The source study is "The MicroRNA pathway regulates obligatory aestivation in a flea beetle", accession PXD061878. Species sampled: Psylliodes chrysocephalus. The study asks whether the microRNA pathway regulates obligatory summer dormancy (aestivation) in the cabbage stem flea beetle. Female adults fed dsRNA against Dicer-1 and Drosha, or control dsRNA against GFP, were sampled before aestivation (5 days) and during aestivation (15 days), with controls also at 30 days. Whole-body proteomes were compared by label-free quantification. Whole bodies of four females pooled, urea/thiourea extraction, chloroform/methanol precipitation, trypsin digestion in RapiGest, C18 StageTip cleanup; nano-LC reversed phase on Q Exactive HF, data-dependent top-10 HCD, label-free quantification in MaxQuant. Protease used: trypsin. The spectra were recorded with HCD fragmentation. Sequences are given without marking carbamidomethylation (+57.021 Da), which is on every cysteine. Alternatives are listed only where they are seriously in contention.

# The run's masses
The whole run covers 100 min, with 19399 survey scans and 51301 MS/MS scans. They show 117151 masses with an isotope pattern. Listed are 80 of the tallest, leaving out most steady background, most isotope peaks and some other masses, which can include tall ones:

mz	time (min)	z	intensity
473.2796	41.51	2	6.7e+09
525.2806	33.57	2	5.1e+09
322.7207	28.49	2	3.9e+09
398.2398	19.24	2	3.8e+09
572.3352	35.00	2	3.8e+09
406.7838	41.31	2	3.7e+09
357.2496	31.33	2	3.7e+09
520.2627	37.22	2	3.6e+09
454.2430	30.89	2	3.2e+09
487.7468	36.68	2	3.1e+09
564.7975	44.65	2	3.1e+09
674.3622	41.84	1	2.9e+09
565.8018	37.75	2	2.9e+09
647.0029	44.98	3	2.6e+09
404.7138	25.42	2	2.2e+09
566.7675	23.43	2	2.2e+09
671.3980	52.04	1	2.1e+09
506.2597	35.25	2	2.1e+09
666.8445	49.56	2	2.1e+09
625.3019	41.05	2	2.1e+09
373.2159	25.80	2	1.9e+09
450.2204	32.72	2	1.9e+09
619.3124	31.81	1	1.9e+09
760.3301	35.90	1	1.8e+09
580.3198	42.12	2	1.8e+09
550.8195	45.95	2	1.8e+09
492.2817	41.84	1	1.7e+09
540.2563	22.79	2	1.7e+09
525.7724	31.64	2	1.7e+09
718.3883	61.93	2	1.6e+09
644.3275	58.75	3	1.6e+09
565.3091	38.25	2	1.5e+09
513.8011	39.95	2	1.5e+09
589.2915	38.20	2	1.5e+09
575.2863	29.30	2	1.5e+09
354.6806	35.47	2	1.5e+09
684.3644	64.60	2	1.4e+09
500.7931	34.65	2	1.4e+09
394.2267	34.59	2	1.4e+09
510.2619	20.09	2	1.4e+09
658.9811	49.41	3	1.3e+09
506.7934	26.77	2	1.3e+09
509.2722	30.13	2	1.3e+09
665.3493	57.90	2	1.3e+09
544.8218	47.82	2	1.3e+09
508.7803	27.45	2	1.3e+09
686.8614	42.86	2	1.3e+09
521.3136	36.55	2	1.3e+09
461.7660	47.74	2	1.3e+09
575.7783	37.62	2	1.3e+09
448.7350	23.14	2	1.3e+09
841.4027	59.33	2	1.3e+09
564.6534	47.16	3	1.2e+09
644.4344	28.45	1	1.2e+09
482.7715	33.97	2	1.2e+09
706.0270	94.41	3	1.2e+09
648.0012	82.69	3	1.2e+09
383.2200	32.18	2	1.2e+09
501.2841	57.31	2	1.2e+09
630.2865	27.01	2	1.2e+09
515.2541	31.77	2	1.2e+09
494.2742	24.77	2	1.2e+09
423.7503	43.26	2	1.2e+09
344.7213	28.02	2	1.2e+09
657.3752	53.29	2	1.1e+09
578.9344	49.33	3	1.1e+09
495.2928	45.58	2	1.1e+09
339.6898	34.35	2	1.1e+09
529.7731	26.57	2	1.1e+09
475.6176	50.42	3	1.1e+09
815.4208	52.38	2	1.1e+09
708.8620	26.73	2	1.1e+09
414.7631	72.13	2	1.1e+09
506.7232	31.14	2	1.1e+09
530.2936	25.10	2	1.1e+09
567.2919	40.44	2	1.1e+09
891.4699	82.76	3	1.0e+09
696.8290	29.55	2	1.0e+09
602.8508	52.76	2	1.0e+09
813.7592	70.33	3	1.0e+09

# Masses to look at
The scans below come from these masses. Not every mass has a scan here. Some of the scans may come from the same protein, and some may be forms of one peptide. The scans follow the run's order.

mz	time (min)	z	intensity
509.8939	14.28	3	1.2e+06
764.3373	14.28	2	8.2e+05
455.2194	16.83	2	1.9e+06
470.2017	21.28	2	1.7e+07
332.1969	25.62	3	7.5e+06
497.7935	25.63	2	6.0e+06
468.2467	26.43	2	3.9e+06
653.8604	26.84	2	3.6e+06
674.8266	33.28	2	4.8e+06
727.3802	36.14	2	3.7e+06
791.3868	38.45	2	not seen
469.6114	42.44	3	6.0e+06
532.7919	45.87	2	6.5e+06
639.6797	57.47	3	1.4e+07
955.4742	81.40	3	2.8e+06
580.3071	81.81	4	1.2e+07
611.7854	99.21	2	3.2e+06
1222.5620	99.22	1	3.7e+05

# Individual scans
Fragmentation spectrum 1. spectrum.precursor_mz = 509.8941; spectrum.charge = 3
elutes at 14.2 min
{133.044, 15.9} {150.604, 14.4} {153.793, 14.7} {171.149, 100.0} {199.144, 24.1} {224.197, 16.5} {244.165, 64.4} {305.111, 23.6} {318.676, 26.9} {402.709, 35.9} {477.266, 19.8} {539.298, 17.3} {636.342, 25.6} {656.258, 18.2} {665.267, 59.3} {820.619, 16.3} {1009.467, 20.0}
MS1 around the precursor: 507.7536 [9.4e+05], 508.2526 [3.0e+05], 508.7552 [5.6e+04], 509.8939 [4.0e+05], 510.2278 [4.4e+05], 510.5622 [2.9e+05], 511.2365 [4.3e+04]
Assignments:
* 133.04 = imm(C(cam))
* 171.15 = a2
* 199.14 = b2
* 244.17 = y2
* 318.68 = y6²⁺
* 539.30 = y5
* 636.34 = y6
* 656.26 = y13-H2O²⁺
* 665.27 = y13²⁺
* 1009.47 = y11
Top candidate: VVCCDGGSGPTGHPK
ID confidence: 0.90

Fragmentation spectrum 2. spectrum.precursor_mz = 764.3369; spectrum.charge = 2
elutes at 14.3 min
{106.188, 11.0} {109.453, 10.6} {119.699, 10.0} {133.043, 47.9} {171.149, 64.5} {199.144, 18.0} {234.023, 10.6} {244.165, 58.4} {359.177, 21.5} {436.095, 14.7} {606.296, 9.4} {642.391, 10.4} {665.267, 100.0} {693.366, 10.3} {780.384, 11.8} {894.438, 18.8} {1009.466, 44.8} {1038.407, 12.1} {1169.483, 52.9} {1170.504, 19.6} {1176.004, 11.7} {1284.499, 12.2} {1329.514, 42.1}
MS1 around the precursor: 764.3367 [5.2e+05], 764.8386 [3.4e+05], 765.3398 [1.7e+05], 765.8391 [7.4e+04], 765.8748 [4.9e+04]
The same neutral mass as scan 1, at another charge and at about the same time. Shared peaks include scan 1's b2, y2, y11 and y13²⁺.
Assignments:
* 133.04 = imm(C(cam))
* 171.15 = a2
* 199.14 = b2
* 244.17 = y2
* 359.18 = b3
* 436.10 = internal CCD
* 665.27 = y13²⁺
* 693.37 = y7
* 894.44 = y10
* 1009.47 = y11
* 1169.48 = y12
* 1284.50 = b13
* 1329.51 = y13
Top candidate: VVCCDGGSGPTGHPK
ID confidence: 0.90

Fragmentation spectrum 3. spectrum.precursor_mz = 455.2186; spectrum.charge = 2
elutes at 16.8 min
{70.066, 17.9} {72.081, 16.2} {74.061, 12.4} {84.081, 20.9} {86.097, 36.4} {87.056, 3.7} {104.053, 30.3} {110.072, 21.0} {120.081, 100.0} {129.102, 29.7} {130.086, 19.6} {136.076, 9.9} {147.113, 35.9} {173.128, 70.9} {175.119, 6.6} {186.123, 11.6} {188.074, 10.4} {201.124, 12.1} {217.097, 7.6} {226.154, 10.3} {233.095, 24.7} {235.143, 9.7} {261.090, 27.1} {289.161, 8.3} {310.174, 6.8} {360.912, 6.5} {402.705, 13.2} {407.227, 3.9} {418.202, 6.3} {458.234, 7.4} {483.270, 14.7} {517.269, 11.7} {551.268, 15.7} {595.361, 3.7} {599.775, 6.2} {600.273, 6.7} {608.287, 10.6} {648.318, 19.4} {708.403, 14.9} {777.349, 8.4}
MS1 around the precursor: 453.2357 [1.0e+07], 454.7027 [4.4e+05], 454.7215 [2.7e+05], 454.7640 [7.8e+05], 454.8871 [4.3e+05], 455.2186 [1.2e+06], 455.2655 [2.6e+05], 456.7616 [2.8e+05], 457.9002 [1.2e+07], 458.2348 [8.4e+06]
Assignments: -
Top candidate: unidentified

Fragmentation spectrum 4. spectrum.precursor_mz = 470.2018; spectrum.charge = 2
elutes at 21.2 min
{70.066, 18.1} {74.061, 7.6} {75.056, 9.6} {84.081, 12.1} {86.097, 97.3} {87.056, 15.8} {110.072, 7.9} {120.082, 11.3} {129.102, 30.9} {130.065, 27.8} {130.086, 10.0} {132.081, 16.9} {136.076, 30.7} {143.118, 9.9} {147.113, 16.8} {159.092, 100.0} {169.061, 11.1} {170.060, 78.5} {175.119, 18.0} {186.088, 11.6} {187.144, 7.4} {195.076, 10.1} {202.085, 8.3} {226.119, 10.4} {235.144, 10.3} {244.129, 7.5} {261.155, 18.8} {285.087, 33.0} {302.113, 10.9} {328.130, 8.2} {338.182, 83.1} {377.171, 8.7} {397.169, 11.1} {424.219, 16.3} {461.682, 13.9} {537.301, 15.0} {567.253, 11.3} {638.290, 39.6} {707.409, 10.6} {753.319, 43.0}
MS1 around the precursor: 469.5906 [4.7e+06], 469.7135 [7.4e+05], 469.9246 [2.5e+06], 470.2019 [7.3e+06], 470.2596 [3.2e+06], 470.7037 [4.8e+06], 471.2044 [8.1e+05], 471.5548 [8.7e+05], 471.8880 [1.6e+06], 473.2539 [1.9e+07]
Assignments:
* 87.06 = imm(N)
* 136.08 = imm(Y)
* 159.09 = imm(W)
* 175.12 = y1
* 302.11 = b2
* 338.18 = y2
* 567.25 = y4
* 638.29 = y5
* 753.32 = y6
Top candidate: WDANDYR
ID confidence: 0.99

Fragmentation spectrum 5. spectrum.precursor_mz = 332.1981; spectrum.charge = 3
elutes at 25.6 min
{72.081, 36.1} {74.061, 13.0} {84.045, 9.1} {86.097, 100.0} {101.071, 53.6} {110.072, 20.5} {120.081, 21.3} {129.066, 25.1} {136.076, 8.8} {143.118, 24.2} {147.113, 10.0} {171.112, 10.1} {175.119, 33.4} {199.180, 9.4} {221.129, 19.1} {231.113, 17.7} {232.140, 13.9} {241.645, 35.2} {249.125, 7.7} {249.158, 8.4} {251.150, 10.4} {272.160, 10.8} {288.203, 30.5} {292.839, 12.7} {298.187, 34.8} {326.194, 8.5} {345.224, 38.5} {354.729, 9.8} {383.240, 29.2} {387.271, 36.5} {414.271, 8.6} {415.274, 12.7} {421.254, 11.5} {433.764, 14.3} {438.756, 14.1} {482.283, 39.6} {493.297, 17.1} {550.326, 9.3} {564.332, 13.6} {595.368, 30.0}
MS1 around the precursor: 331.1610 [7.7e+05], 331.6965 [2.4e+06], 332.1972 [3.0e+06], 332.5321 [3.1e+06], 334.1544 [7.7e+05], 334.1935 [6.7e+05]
Assignments:
* 74.06 = imm(T)
* 86.10 = imm(L/I)
* 101.07 = a2
* 110.07 = imm(H)
* 129.07 = b2
* 143.12 = internal GI-CO
* 171.11 = internal GI
* 175.12 = y1
* 232.14 = y2
* 241.65 = y4²⁺
* 251.15 = internal LH
* 272.16 = internal TGI
* 298.19 = y5²⁺
* 326.19 = precursor-H2O³⁺
* 345.22 = y3
* 354.73 = y6²⁺
* 383.24 = y7²⁺
* 421.25 = internal GILH
* 433.76 = y8²⁺
* 482.28 = y4
* 595.37 = y5
Top candidate: GATGILHLGR
ID confidence: 0.99

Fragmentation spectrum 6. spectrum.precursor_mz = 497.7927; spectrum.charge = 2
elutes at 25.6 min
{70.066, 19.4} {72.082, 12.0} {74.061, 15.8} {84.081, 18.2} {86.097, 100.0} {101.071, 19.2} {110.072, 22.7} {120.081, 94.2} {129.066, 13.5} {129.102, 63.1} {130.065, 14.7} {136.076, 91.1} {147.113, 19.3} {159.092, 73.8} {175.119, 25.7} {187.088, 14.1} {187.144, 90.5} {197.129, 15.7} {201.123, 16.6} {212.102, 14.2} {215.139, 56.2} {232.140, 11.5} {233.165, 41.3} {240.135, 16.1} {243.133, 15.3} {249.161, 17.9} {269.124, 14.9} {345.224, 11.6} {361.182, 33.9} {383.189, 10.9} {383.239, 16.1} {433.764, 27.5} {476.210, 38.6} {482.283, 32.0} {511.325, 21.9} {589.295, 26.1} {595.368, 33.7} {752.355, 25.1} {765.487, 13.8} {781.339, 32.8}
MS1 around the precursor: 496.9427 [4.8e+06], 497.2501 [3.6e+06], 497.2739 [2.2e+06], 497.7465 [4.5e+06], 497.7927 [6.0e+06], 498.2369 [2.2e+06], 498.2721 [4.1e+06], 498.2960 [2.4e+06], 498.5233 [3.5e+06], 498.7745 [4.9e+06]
Same neutral mass as scan 5, at another charge and at about the same time. The peaks in common include that scan's b2, y1, y2, y3, y4, y5, y7²⁺ and y8²⁺.
Assignments:
* 74.06 = imm(T)
* 86.10 = imm(L/I)
* 101.07 = a2
* 110.07 = imm(H)
* 129.07 = b2
* 175.12 = y1
* 212.10 = b3-H2O
* 232.14 = y2
* 269.12 = b4-H2O
* 345.22 = y3
* 383.24 = y7²⁺
* 433.76 = y8²⁺
* 482.28 = y4
* 595.37 = y5
Top candidate: GATGILHLGR
ID confidence: 0.99

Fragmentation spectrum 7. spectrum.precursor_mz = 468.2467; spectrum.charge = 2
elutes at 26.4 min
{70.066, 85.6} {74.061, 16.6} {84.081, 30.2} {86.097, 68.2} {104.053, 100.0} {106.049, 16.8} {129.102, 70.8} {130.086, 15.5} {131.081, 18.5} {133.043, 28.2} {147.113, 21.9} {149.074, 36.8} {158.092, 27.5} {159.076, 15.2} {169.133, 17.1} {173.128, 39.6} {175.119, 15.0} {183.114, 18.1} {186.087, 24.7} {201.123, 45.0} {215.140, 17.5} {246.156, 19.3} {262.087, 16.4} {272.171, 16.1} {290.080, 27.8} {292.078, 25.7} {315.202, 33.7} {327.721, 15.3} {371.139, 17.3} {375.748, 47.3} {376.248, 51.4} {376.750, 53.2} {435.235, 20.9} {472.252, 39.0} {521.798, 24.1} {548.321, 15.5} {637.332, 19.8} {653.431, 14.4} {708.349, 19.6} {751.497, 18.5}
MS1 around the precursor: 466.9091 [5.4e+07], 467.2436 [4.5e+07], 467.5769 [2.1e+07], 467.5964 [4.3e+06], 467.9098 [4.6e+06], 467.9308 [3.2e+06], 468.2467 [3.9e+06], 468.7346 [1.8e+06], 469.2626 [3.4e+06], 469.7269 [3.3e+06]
Assignments:
* 74.06 = imm(T)
* 84.08 = imm(K-NH3)
* 86.10 = imm(L/I)
* 104.05 = imm(M)
* 129.10 = y1-H2O
* 130.09 = y1-NH3
* 147.11 = y1
* 637.33 = y5
* 708.35 = y6
Top candidate: LNAEM(+15.99)TLK
ID confidence: 0.55

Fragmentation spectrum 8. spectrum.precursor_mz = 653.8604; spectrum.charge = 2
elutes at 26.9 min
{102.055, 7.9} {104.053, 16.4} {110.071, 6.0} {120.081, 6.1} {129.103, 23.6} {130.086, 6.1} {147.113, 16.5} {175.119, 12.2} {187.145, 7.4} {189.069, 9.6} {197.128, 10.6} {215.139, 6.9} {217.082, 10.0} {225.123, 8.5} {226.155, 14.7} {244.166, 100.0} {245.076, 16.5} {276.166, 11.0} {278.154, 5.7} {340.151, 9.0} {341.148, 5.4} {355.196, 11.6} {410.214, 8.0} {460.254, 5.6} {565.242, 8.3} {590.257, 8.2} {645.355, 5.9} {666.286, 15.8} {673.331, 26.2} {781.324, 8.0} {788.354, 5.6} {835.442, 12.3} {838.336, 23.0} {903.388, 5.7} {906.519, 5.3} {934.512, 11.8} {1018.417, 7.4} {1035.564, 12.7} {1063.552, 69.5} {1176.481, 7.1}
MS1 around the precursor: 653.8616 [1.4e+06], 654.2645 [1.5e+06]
Assignments:
* 102.06 = imm(E)
* 129.10 = y1-H2O
* 130.09 = y1-NH3
* 147.11 = y1
* 226.16 = y2-H2O
* 244.17 = y2
* 355.20 = y3-H2O
* 410.21 = b4
* 835.44 = b8
* 906.52 = a9
* 934.51 = b9
* 1035.56 = a10
* 1063.55 = b10
Top candidate: VN(-17.03)GRPLSQVEPK
ID confidence: 0.35

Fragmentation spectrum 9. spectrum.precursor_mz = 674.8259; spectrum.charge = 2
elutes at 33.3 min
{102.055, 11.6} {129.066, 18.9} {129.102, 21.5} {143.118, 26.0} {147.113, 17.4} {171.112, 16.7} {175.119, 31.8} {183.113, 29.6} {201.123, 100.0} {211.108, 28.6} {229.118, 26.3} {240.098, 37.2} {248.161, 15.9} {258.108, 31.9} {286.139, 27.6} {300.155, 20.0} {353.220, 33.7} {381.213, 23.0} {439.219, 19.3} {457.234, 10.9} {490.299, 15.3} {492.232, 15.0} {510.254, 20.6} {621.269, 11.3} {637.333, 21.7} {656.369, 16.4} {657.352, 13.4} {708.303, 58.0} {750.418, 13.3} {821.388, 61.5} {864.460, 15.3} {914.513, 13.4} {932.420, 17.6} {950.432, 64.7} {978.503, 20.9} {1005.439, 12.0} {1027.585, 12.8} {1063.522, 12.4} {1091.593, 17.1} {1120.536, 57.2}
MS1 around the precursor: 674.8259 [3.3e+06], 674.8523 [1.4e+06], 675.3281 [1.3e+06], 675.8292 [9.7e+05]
Assignments:
* 102.06 = a1
* 129.10 = y1-H2O
* 143.12 = internal GL-CO
* 147.11 = y1
* 171.11 = internal GL
* 201.12 = a2
* 211.11 = b2-H2O
* 229.12 = b2
* 248.16 = y2
* 286.14 = b3
* 300.16 = internal GLE
* 381.21 = b4-H2O
* 492.23 = y4
* 510.25 = b5-H2O
* 621.27 = y5
* 708.30 = y6
* 821.39 = y7
* 932.42 = y8-H2O
* 950.43 = y8
* 1063.52 = y9
* 1120.54 = y10
Top candidate: EVGLELSEDETK
ID confidence: 0.99

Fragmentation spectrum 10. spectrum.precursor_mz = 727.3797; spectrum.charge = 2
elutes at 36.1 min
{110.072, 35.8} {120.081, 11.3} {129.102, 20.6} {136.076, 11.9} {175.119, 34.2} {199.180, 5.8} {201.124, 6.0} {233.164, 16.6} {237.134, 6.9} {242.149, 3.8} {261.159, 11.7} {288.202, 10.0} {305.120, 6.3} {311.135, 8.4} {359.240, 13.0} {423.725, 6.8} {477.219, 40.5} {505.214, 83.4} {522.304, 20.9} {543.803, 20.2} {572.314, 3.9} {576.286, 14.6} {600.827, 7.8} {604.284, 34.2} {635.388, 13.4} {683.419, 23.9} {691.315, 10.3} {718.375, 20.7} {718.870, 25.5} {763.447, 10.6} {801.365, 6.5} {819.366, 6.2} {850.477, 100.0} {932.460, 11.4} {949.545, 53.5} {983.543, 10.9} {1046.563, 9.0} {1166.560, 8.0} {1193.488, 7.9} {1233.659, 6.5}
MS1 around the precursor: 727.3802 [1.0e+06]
Assignments:
* 110.07 = imm(H)
* 136.08 = imm(Y)
* 175.12 = y1
* 237.13 = internal HV
* 242.15 = internal QI
* 288.20 = y2
* 311.14 = b4
* 359.24 = y3
* 477.22 = a6
* 505.21 = b6
* 522.30 = y4
* 543.80 = y9²⁺
* 572.31 = y10²⁺
* 576.29 = a7
* 600.83 = y11²⁺
* 604.28 = b7
* 635.39 = y5
* 691.32 = b8
* 718.38 = precursor-H2O²⁺
* 718.87 = precursor-NH3²⁺
* 763.45 = y6
* 801.37 = b9-H2O
* 819.37 = b9
* 850.48 = y7
* 932.46 = b10
* 949.55 = y8
* 1166.56 = b12
Top candidate: VN(-17.03)GGGHVSQIYAIR
ID confidence: 0.70

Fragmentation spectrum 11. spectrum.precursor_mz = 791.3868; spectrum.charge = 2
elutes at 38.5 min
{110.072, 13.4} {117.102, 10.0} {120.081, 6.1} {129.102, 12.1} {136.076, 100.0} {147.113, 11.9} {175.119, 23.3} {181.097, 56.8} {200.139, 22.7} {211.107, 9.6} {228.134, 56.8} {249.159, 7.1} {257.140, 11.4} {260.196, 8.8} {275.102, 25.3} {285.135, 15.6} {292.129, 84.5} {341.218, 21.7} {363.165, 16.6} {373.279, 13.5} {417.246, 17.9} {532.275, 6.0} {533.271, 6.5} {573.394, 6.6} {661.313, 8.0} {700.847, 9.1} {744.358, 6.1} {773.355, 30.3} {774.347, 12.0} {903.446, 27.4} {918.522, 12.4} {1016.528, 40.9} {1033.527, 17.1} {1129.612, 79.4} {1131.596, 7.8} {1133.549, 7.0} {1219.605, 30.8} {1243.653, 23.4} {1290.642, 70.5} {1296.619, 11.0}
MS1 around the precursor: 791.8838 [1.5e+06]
Assignments:
* 129.10 = y1-H2O
* 136.08 = imm(Y)
* 147.11 = y1
* 260.20 = y2
* 275.10 = b2-NH3
* 292.13 = b2
* 363.17 = b3
* 373.28 = y3
* 573.39 = y5
* 700.85 = y13-H2O²⁺
* 918.52 = y8
* 1033.53 = y9
* 1219.61 = y11
* 1290.64 = y12
Top candidate: YQAGEDSEESILLK
ID confidence: 0.99

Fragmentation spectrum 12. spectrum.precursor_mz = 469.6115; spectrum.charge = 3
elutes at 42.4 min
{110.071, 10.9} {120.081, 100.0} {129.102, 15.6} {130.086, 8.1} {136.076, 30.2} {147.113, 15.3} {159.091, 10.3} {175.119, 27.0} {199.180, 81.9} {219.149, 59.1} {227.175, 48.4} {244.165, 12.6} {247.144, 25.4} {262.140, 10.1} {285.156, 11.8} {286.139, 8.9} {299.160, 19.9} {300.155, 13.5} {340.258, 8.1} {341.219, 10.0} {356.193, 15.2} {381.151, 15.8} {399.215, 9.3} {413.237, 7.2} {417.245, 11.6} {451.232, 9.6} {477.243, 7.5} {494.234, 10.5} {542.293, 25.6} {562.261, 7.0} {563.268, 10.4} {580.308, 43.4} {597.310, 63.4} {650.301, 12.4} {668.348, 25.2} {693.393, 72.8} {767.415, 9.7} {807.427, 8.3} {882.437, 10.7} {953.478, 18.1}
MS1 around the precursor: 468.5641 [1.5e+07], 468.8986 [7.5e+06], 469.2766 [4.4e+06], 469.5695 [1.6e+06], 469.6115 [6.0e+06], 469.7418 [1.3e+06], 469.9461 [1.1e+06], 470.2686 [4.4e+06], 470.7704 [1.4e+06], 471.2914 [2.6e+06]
Assignments:
* 110.07 = imm(H)
* 175.12 = y1
* 199.18 = a2
* 227.18 = b2
* 286.14 = internal ADV
* 299.16 = y5²⁺
* 300.16 = internal LAD
* 340.26 = b3
* 356.19 = y10³⁺
* 413.24 = internal ILAD
* 477.24 = y9²⁺
* 597.31 = y5
* 668.35 = y6
* 767.42 = y7
* 882.44 = y8
* 953.48 = y9
Top candidate: LLILADVAPTSHR with an M+1 precursor
ID confidence: 0.99

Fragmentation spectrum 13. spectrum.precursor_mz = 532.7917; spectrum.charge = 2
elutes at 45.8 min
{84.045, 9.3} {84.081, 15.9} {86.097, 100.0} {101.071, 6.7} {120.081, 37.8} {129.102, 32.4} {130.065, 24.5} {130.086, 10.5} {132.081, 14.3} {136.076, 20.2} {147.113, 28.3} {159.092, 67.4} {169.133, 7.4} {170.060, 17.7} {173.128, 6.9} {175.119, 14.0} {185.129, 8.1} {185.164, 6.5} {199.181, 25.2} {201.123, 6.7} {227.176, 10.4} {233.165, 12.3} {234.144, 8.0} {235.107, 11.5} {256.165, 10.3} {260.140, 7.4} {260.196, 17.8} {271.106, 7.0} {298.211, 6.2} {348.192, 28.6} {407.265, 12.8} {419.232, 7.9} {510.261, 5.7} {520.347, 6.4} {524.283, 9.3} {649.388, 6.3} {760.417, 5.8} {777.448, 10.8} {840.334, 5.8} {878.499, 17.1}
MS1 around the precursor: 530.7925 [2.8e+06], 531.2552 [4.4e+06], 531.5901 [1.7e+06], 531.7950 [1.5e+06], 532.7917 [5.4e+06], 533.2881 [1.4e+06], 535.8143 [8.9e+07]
Assignments:
* 84.05 = imm(E-H2O)
* 84.08 = imm(K-NH3)
* 86.10 = imm(L/I)
* 101.07 = imm(Q)
* 120.08 = imm(F)
* 129.10 = y1-H2O
* 130.09 = y1-NH3
* 147.11 = y1
* 159.09 = imm(W)
* 260.14 = a2
* 260.20 = y2
* 407.27 = y3
* 520.35 = y4
* 524.28 = precursor-NH3²⁺
* 649.39 = y5
* 760.42 = y6-NH3
* 777.45 = y6
* 878.50 = y7
Top candidate: WTQELFLK
ID confidence: 0.99

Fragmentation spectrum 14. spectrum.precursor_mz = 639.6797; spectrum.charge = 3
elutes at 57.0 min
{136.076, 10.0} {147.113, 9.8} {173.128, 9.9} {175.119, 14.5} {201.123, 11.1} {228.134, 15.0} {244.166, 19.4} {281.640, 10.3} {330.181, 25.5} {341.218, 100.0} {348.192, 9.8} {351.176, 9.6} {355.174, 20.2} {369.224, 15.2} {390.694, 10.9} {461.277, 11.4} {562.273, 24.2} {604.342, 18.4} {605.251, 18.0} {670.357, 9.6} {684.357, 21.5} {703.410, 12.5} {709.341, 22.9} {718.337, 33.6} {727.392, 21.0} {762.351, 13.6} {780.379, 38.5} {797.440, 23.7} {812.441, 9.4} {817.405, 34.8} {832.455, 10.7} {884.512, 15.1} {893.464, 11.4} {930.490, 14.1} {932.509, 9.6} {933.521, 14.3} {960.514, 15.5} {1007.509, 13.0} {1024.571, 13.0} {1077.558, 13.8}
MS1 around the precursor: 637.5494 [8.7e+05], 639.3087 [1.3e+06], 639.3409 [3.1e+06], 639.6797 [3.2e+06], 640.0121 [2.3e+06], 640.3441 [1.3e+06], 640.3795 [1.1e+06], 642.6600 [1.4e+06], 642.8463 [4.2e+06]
Assignments:
* 147.11 = y1
* 228.13 = internal IN
* 244.17 = y2
* 281.64 = b5²⁺
* 341.22 = y3
* 351.18 = b3
* 355.17 = b6²⁺
* 390.69 = b7²⁺
* 562.27 = b5
* 684.36 = y6
* 709.34 = b6
* 780.38 = b7
* 797.44 = y7
* 893.46 = b8
* 1007.51 = b9
* 1024.57 = y9
Top candidate: HVNPNFAINLIDEVPPK
ID confidence: 0.99

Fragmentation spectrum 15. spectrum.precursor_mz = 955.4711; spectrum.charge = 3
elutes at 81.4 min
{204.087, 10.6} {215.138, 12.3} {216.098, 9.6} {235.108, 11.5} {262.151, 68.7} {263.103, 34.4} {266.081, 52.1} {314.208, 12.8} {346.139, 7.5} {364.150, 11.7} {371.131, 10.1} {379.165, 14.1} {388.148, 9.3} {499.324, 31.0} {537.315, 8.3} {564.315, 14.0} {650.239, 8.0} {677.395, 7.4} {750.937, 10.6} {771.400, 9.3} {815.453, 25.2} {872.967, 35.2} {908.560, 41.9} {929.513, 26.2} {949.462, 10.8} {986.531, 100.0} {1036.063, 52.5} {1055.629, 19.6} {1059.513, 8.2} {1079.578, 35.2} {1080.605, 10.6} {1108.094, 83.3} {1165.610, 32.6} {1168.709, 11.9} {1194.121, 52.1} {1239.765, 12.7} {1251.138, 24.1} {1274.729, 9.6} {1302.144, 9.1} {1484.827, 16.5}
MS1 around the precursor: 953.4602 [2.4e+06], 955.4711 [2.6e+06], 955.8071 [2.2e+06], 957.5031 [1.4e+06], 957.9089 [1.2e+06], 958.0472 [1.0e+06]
Assignments:
* 216.10 = internal TN
* 235.11 = a2
* 262.15 = y2
* 263.10 = b2
* 346.14 = b3-H2O
* 364.15 = b3
* 388.15 = internal DTNG
* 564.32 = y10²⁺
* 650.24 = b6
* 677.40 = y12²⁺
* 750.94 = y13²⁺
* 771.40 = y7
* 815.45 = y14²⁺
* 872.97 = y15²⁺
* 929.51 = y16²⁺
* 949.46 = precursor-H2O³⁺
* 986.53 = y17²⁺
* 1036.06 = y18²⁺
* 1079.58 = y19²⁺
* 1108.09 = y20²⁺
* 1165.61 = y21²⁺
* 1194.12 = y22²⁺
* 1251.14 = y23²⁺
* 1302.14 = b24²⁺
Top candidate: FDTNGDGSVNIDEFLLSIRPPLSDSR
ID confidence: 0.99
Probable co-eluting peptide: TIVINMALFPQAIPAALK (2+), giving b2 215.14, b3 314.21, y5 499.32, y9 908.56, y10 1055.63, y11 1168.71, y14 1484.83

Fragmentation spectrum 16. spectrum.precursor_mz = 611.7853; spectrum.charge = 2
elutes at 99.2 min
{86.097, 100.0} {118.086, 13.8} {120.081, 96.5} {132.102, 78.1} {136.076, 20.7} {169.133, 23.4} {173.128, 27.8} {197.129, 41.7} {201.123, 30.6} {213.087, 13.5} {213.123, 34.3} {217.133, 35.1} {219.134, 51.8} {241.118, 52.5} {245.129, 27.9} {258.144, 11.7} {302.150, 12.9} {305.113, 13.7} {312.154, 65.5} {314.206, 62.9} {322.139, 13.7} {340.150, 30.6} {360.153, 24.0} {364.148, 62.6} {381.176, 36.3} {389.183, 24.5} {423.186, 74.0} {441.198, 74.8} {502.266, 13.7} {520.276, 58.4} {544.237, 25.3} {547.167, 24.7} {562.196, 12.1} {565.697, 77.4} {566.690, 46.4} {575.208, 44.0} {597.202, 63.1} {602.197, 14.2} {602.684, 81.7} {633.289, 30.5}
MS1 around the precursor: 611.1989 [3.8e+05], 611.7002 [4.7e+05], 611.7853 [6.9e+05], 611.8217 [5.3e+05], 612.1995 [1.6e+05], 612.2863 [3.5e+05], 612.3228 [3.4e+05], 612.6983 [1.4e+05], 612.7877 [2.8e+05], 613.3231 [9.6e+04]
Assignments:
* 86.10 = imm(L/I)
* 120.08 = imm(F)
* 132.10 = y1
* 201.12 = y2-H2O
* 213.09 = a2
* 217.13 = internal PF-CO
* 219.13 = y2
* 245.13 = internal PF
* 258.14 = y3-H2O
* 302.15 = internal PFG
* 312.15 = a3
* 322.14 = b3-H2O
* 340.15 = b3
* 360.15 = internal FDP
* 364.15 = internal TFD
* 389.18 = internal PFGS
* 423.19 = b4-H2O
* 441.20 = b4
* 502.27 = y5-H2O
* 520.28 = y5
Top candidate: (-17.03)-QEVTFDPFGSL
ID confidence: 0.99

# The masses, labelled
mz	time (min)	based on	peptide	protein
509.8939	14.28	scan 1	VVCCDGGSGPTGHPK	Zinc finger CHCC-type domain-containing protein (A0A9P0D2Z2)
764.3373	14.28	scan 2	VVCCDGGSGPTGHPK	Zinc finger CHCC-type domain-containing protein (A0A9P0D2Z2)
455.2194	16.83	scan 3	unlabelled	-
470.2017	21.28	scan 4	WDANDYR	Zinc finger CHCC-type domain-containing protein (A0A9P0D2Z2)
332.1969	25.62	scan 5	GATGILHLGR	EF-hand domain-containing protein (A0A9P0CU40)
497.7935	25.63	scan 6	GATGILHLGR	EF-hand domain-containing protein (A0A9P0CU40)
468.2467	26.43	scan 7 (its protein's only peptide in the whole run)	LNAEM(+15.99)TLK (uncertain)	Uncharacterized protein (A0A9P0D991), if the peptide is right (rests on one peptide)
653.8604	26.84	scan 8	VN(-17.03)GRPLSQVEPK (only a guess)	Small ribosomal subunit protein uS9 (A0A9P0G587), if the peptide is right
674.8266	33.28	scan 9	EVGLELSEDETK	EF-hand domain-containing protein (A0A9P0CU40)
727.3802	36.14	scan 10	VN(-17.03)GGGHVSQIYAIR (uncertain)	Small ribosomal subunit protein uS9 (A0A9P0G587), if the peptide is right
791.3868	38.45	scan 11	YQAGEDSEESILLK	EF-hand domain-containing protein (A0A9P0CU40)
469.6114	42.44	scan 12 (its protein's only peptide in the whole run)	LLILADVAPTSHR with an M+1 precursor	leucine--tRNA ligase (A0A9P0D2H4) (rests on one peptide)
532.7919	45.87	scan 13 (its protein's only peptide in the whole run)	WTQELFLK	leucine--tRNA ligase (A0A9P0D2H4) (rests on one peptide)
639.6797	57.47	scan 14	HVNPNFAINLIDEVPPK	Zinc finger CHCC-type domain-containing protein (A0A9P0D2Z2)
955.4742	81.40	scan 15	FDTNGDGSVNIDEFLLSIRPPLSDSR	EF-hand domain-containing protein (A0A9P0CU40)
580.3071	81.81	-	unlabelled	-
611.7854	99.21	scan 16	(-17.03)-QEVTFDPFGSL	ENTH domain-containing protein (A0A9P0G6V6)
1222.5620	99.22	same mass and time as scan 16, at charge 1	(-17.03)-QEVTFDPFGSL	ENTH domain-containing protein (A0A9P0G6V6)

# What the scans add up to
- Scans 1, 2, 4 and 14: 3 peptides of Zinc finger CHCC-type domain-containing protein (PSYICH_LOCUS13291, A0A9P0D2Z2). These scans cover residues 79-85, 95-111 and 117-131 of its 158 residues.
- Scans 5, 6, 9, 11 and 15: 4 peptides of EF-hand domain-containing protein (PSYICH_LOCUS5232, A0A9P0CU40). These scans cover residues 50-59, 83-94, 100-125 and 161-174 of its 221 residues.
- Scans 12 and 13: 2 peptides of leucine--tRNA ligase (PSYICH_LOCUS10291, A0A9P0D2H4). These scans cover residues 166-173 and 627-639 of its 879 residues.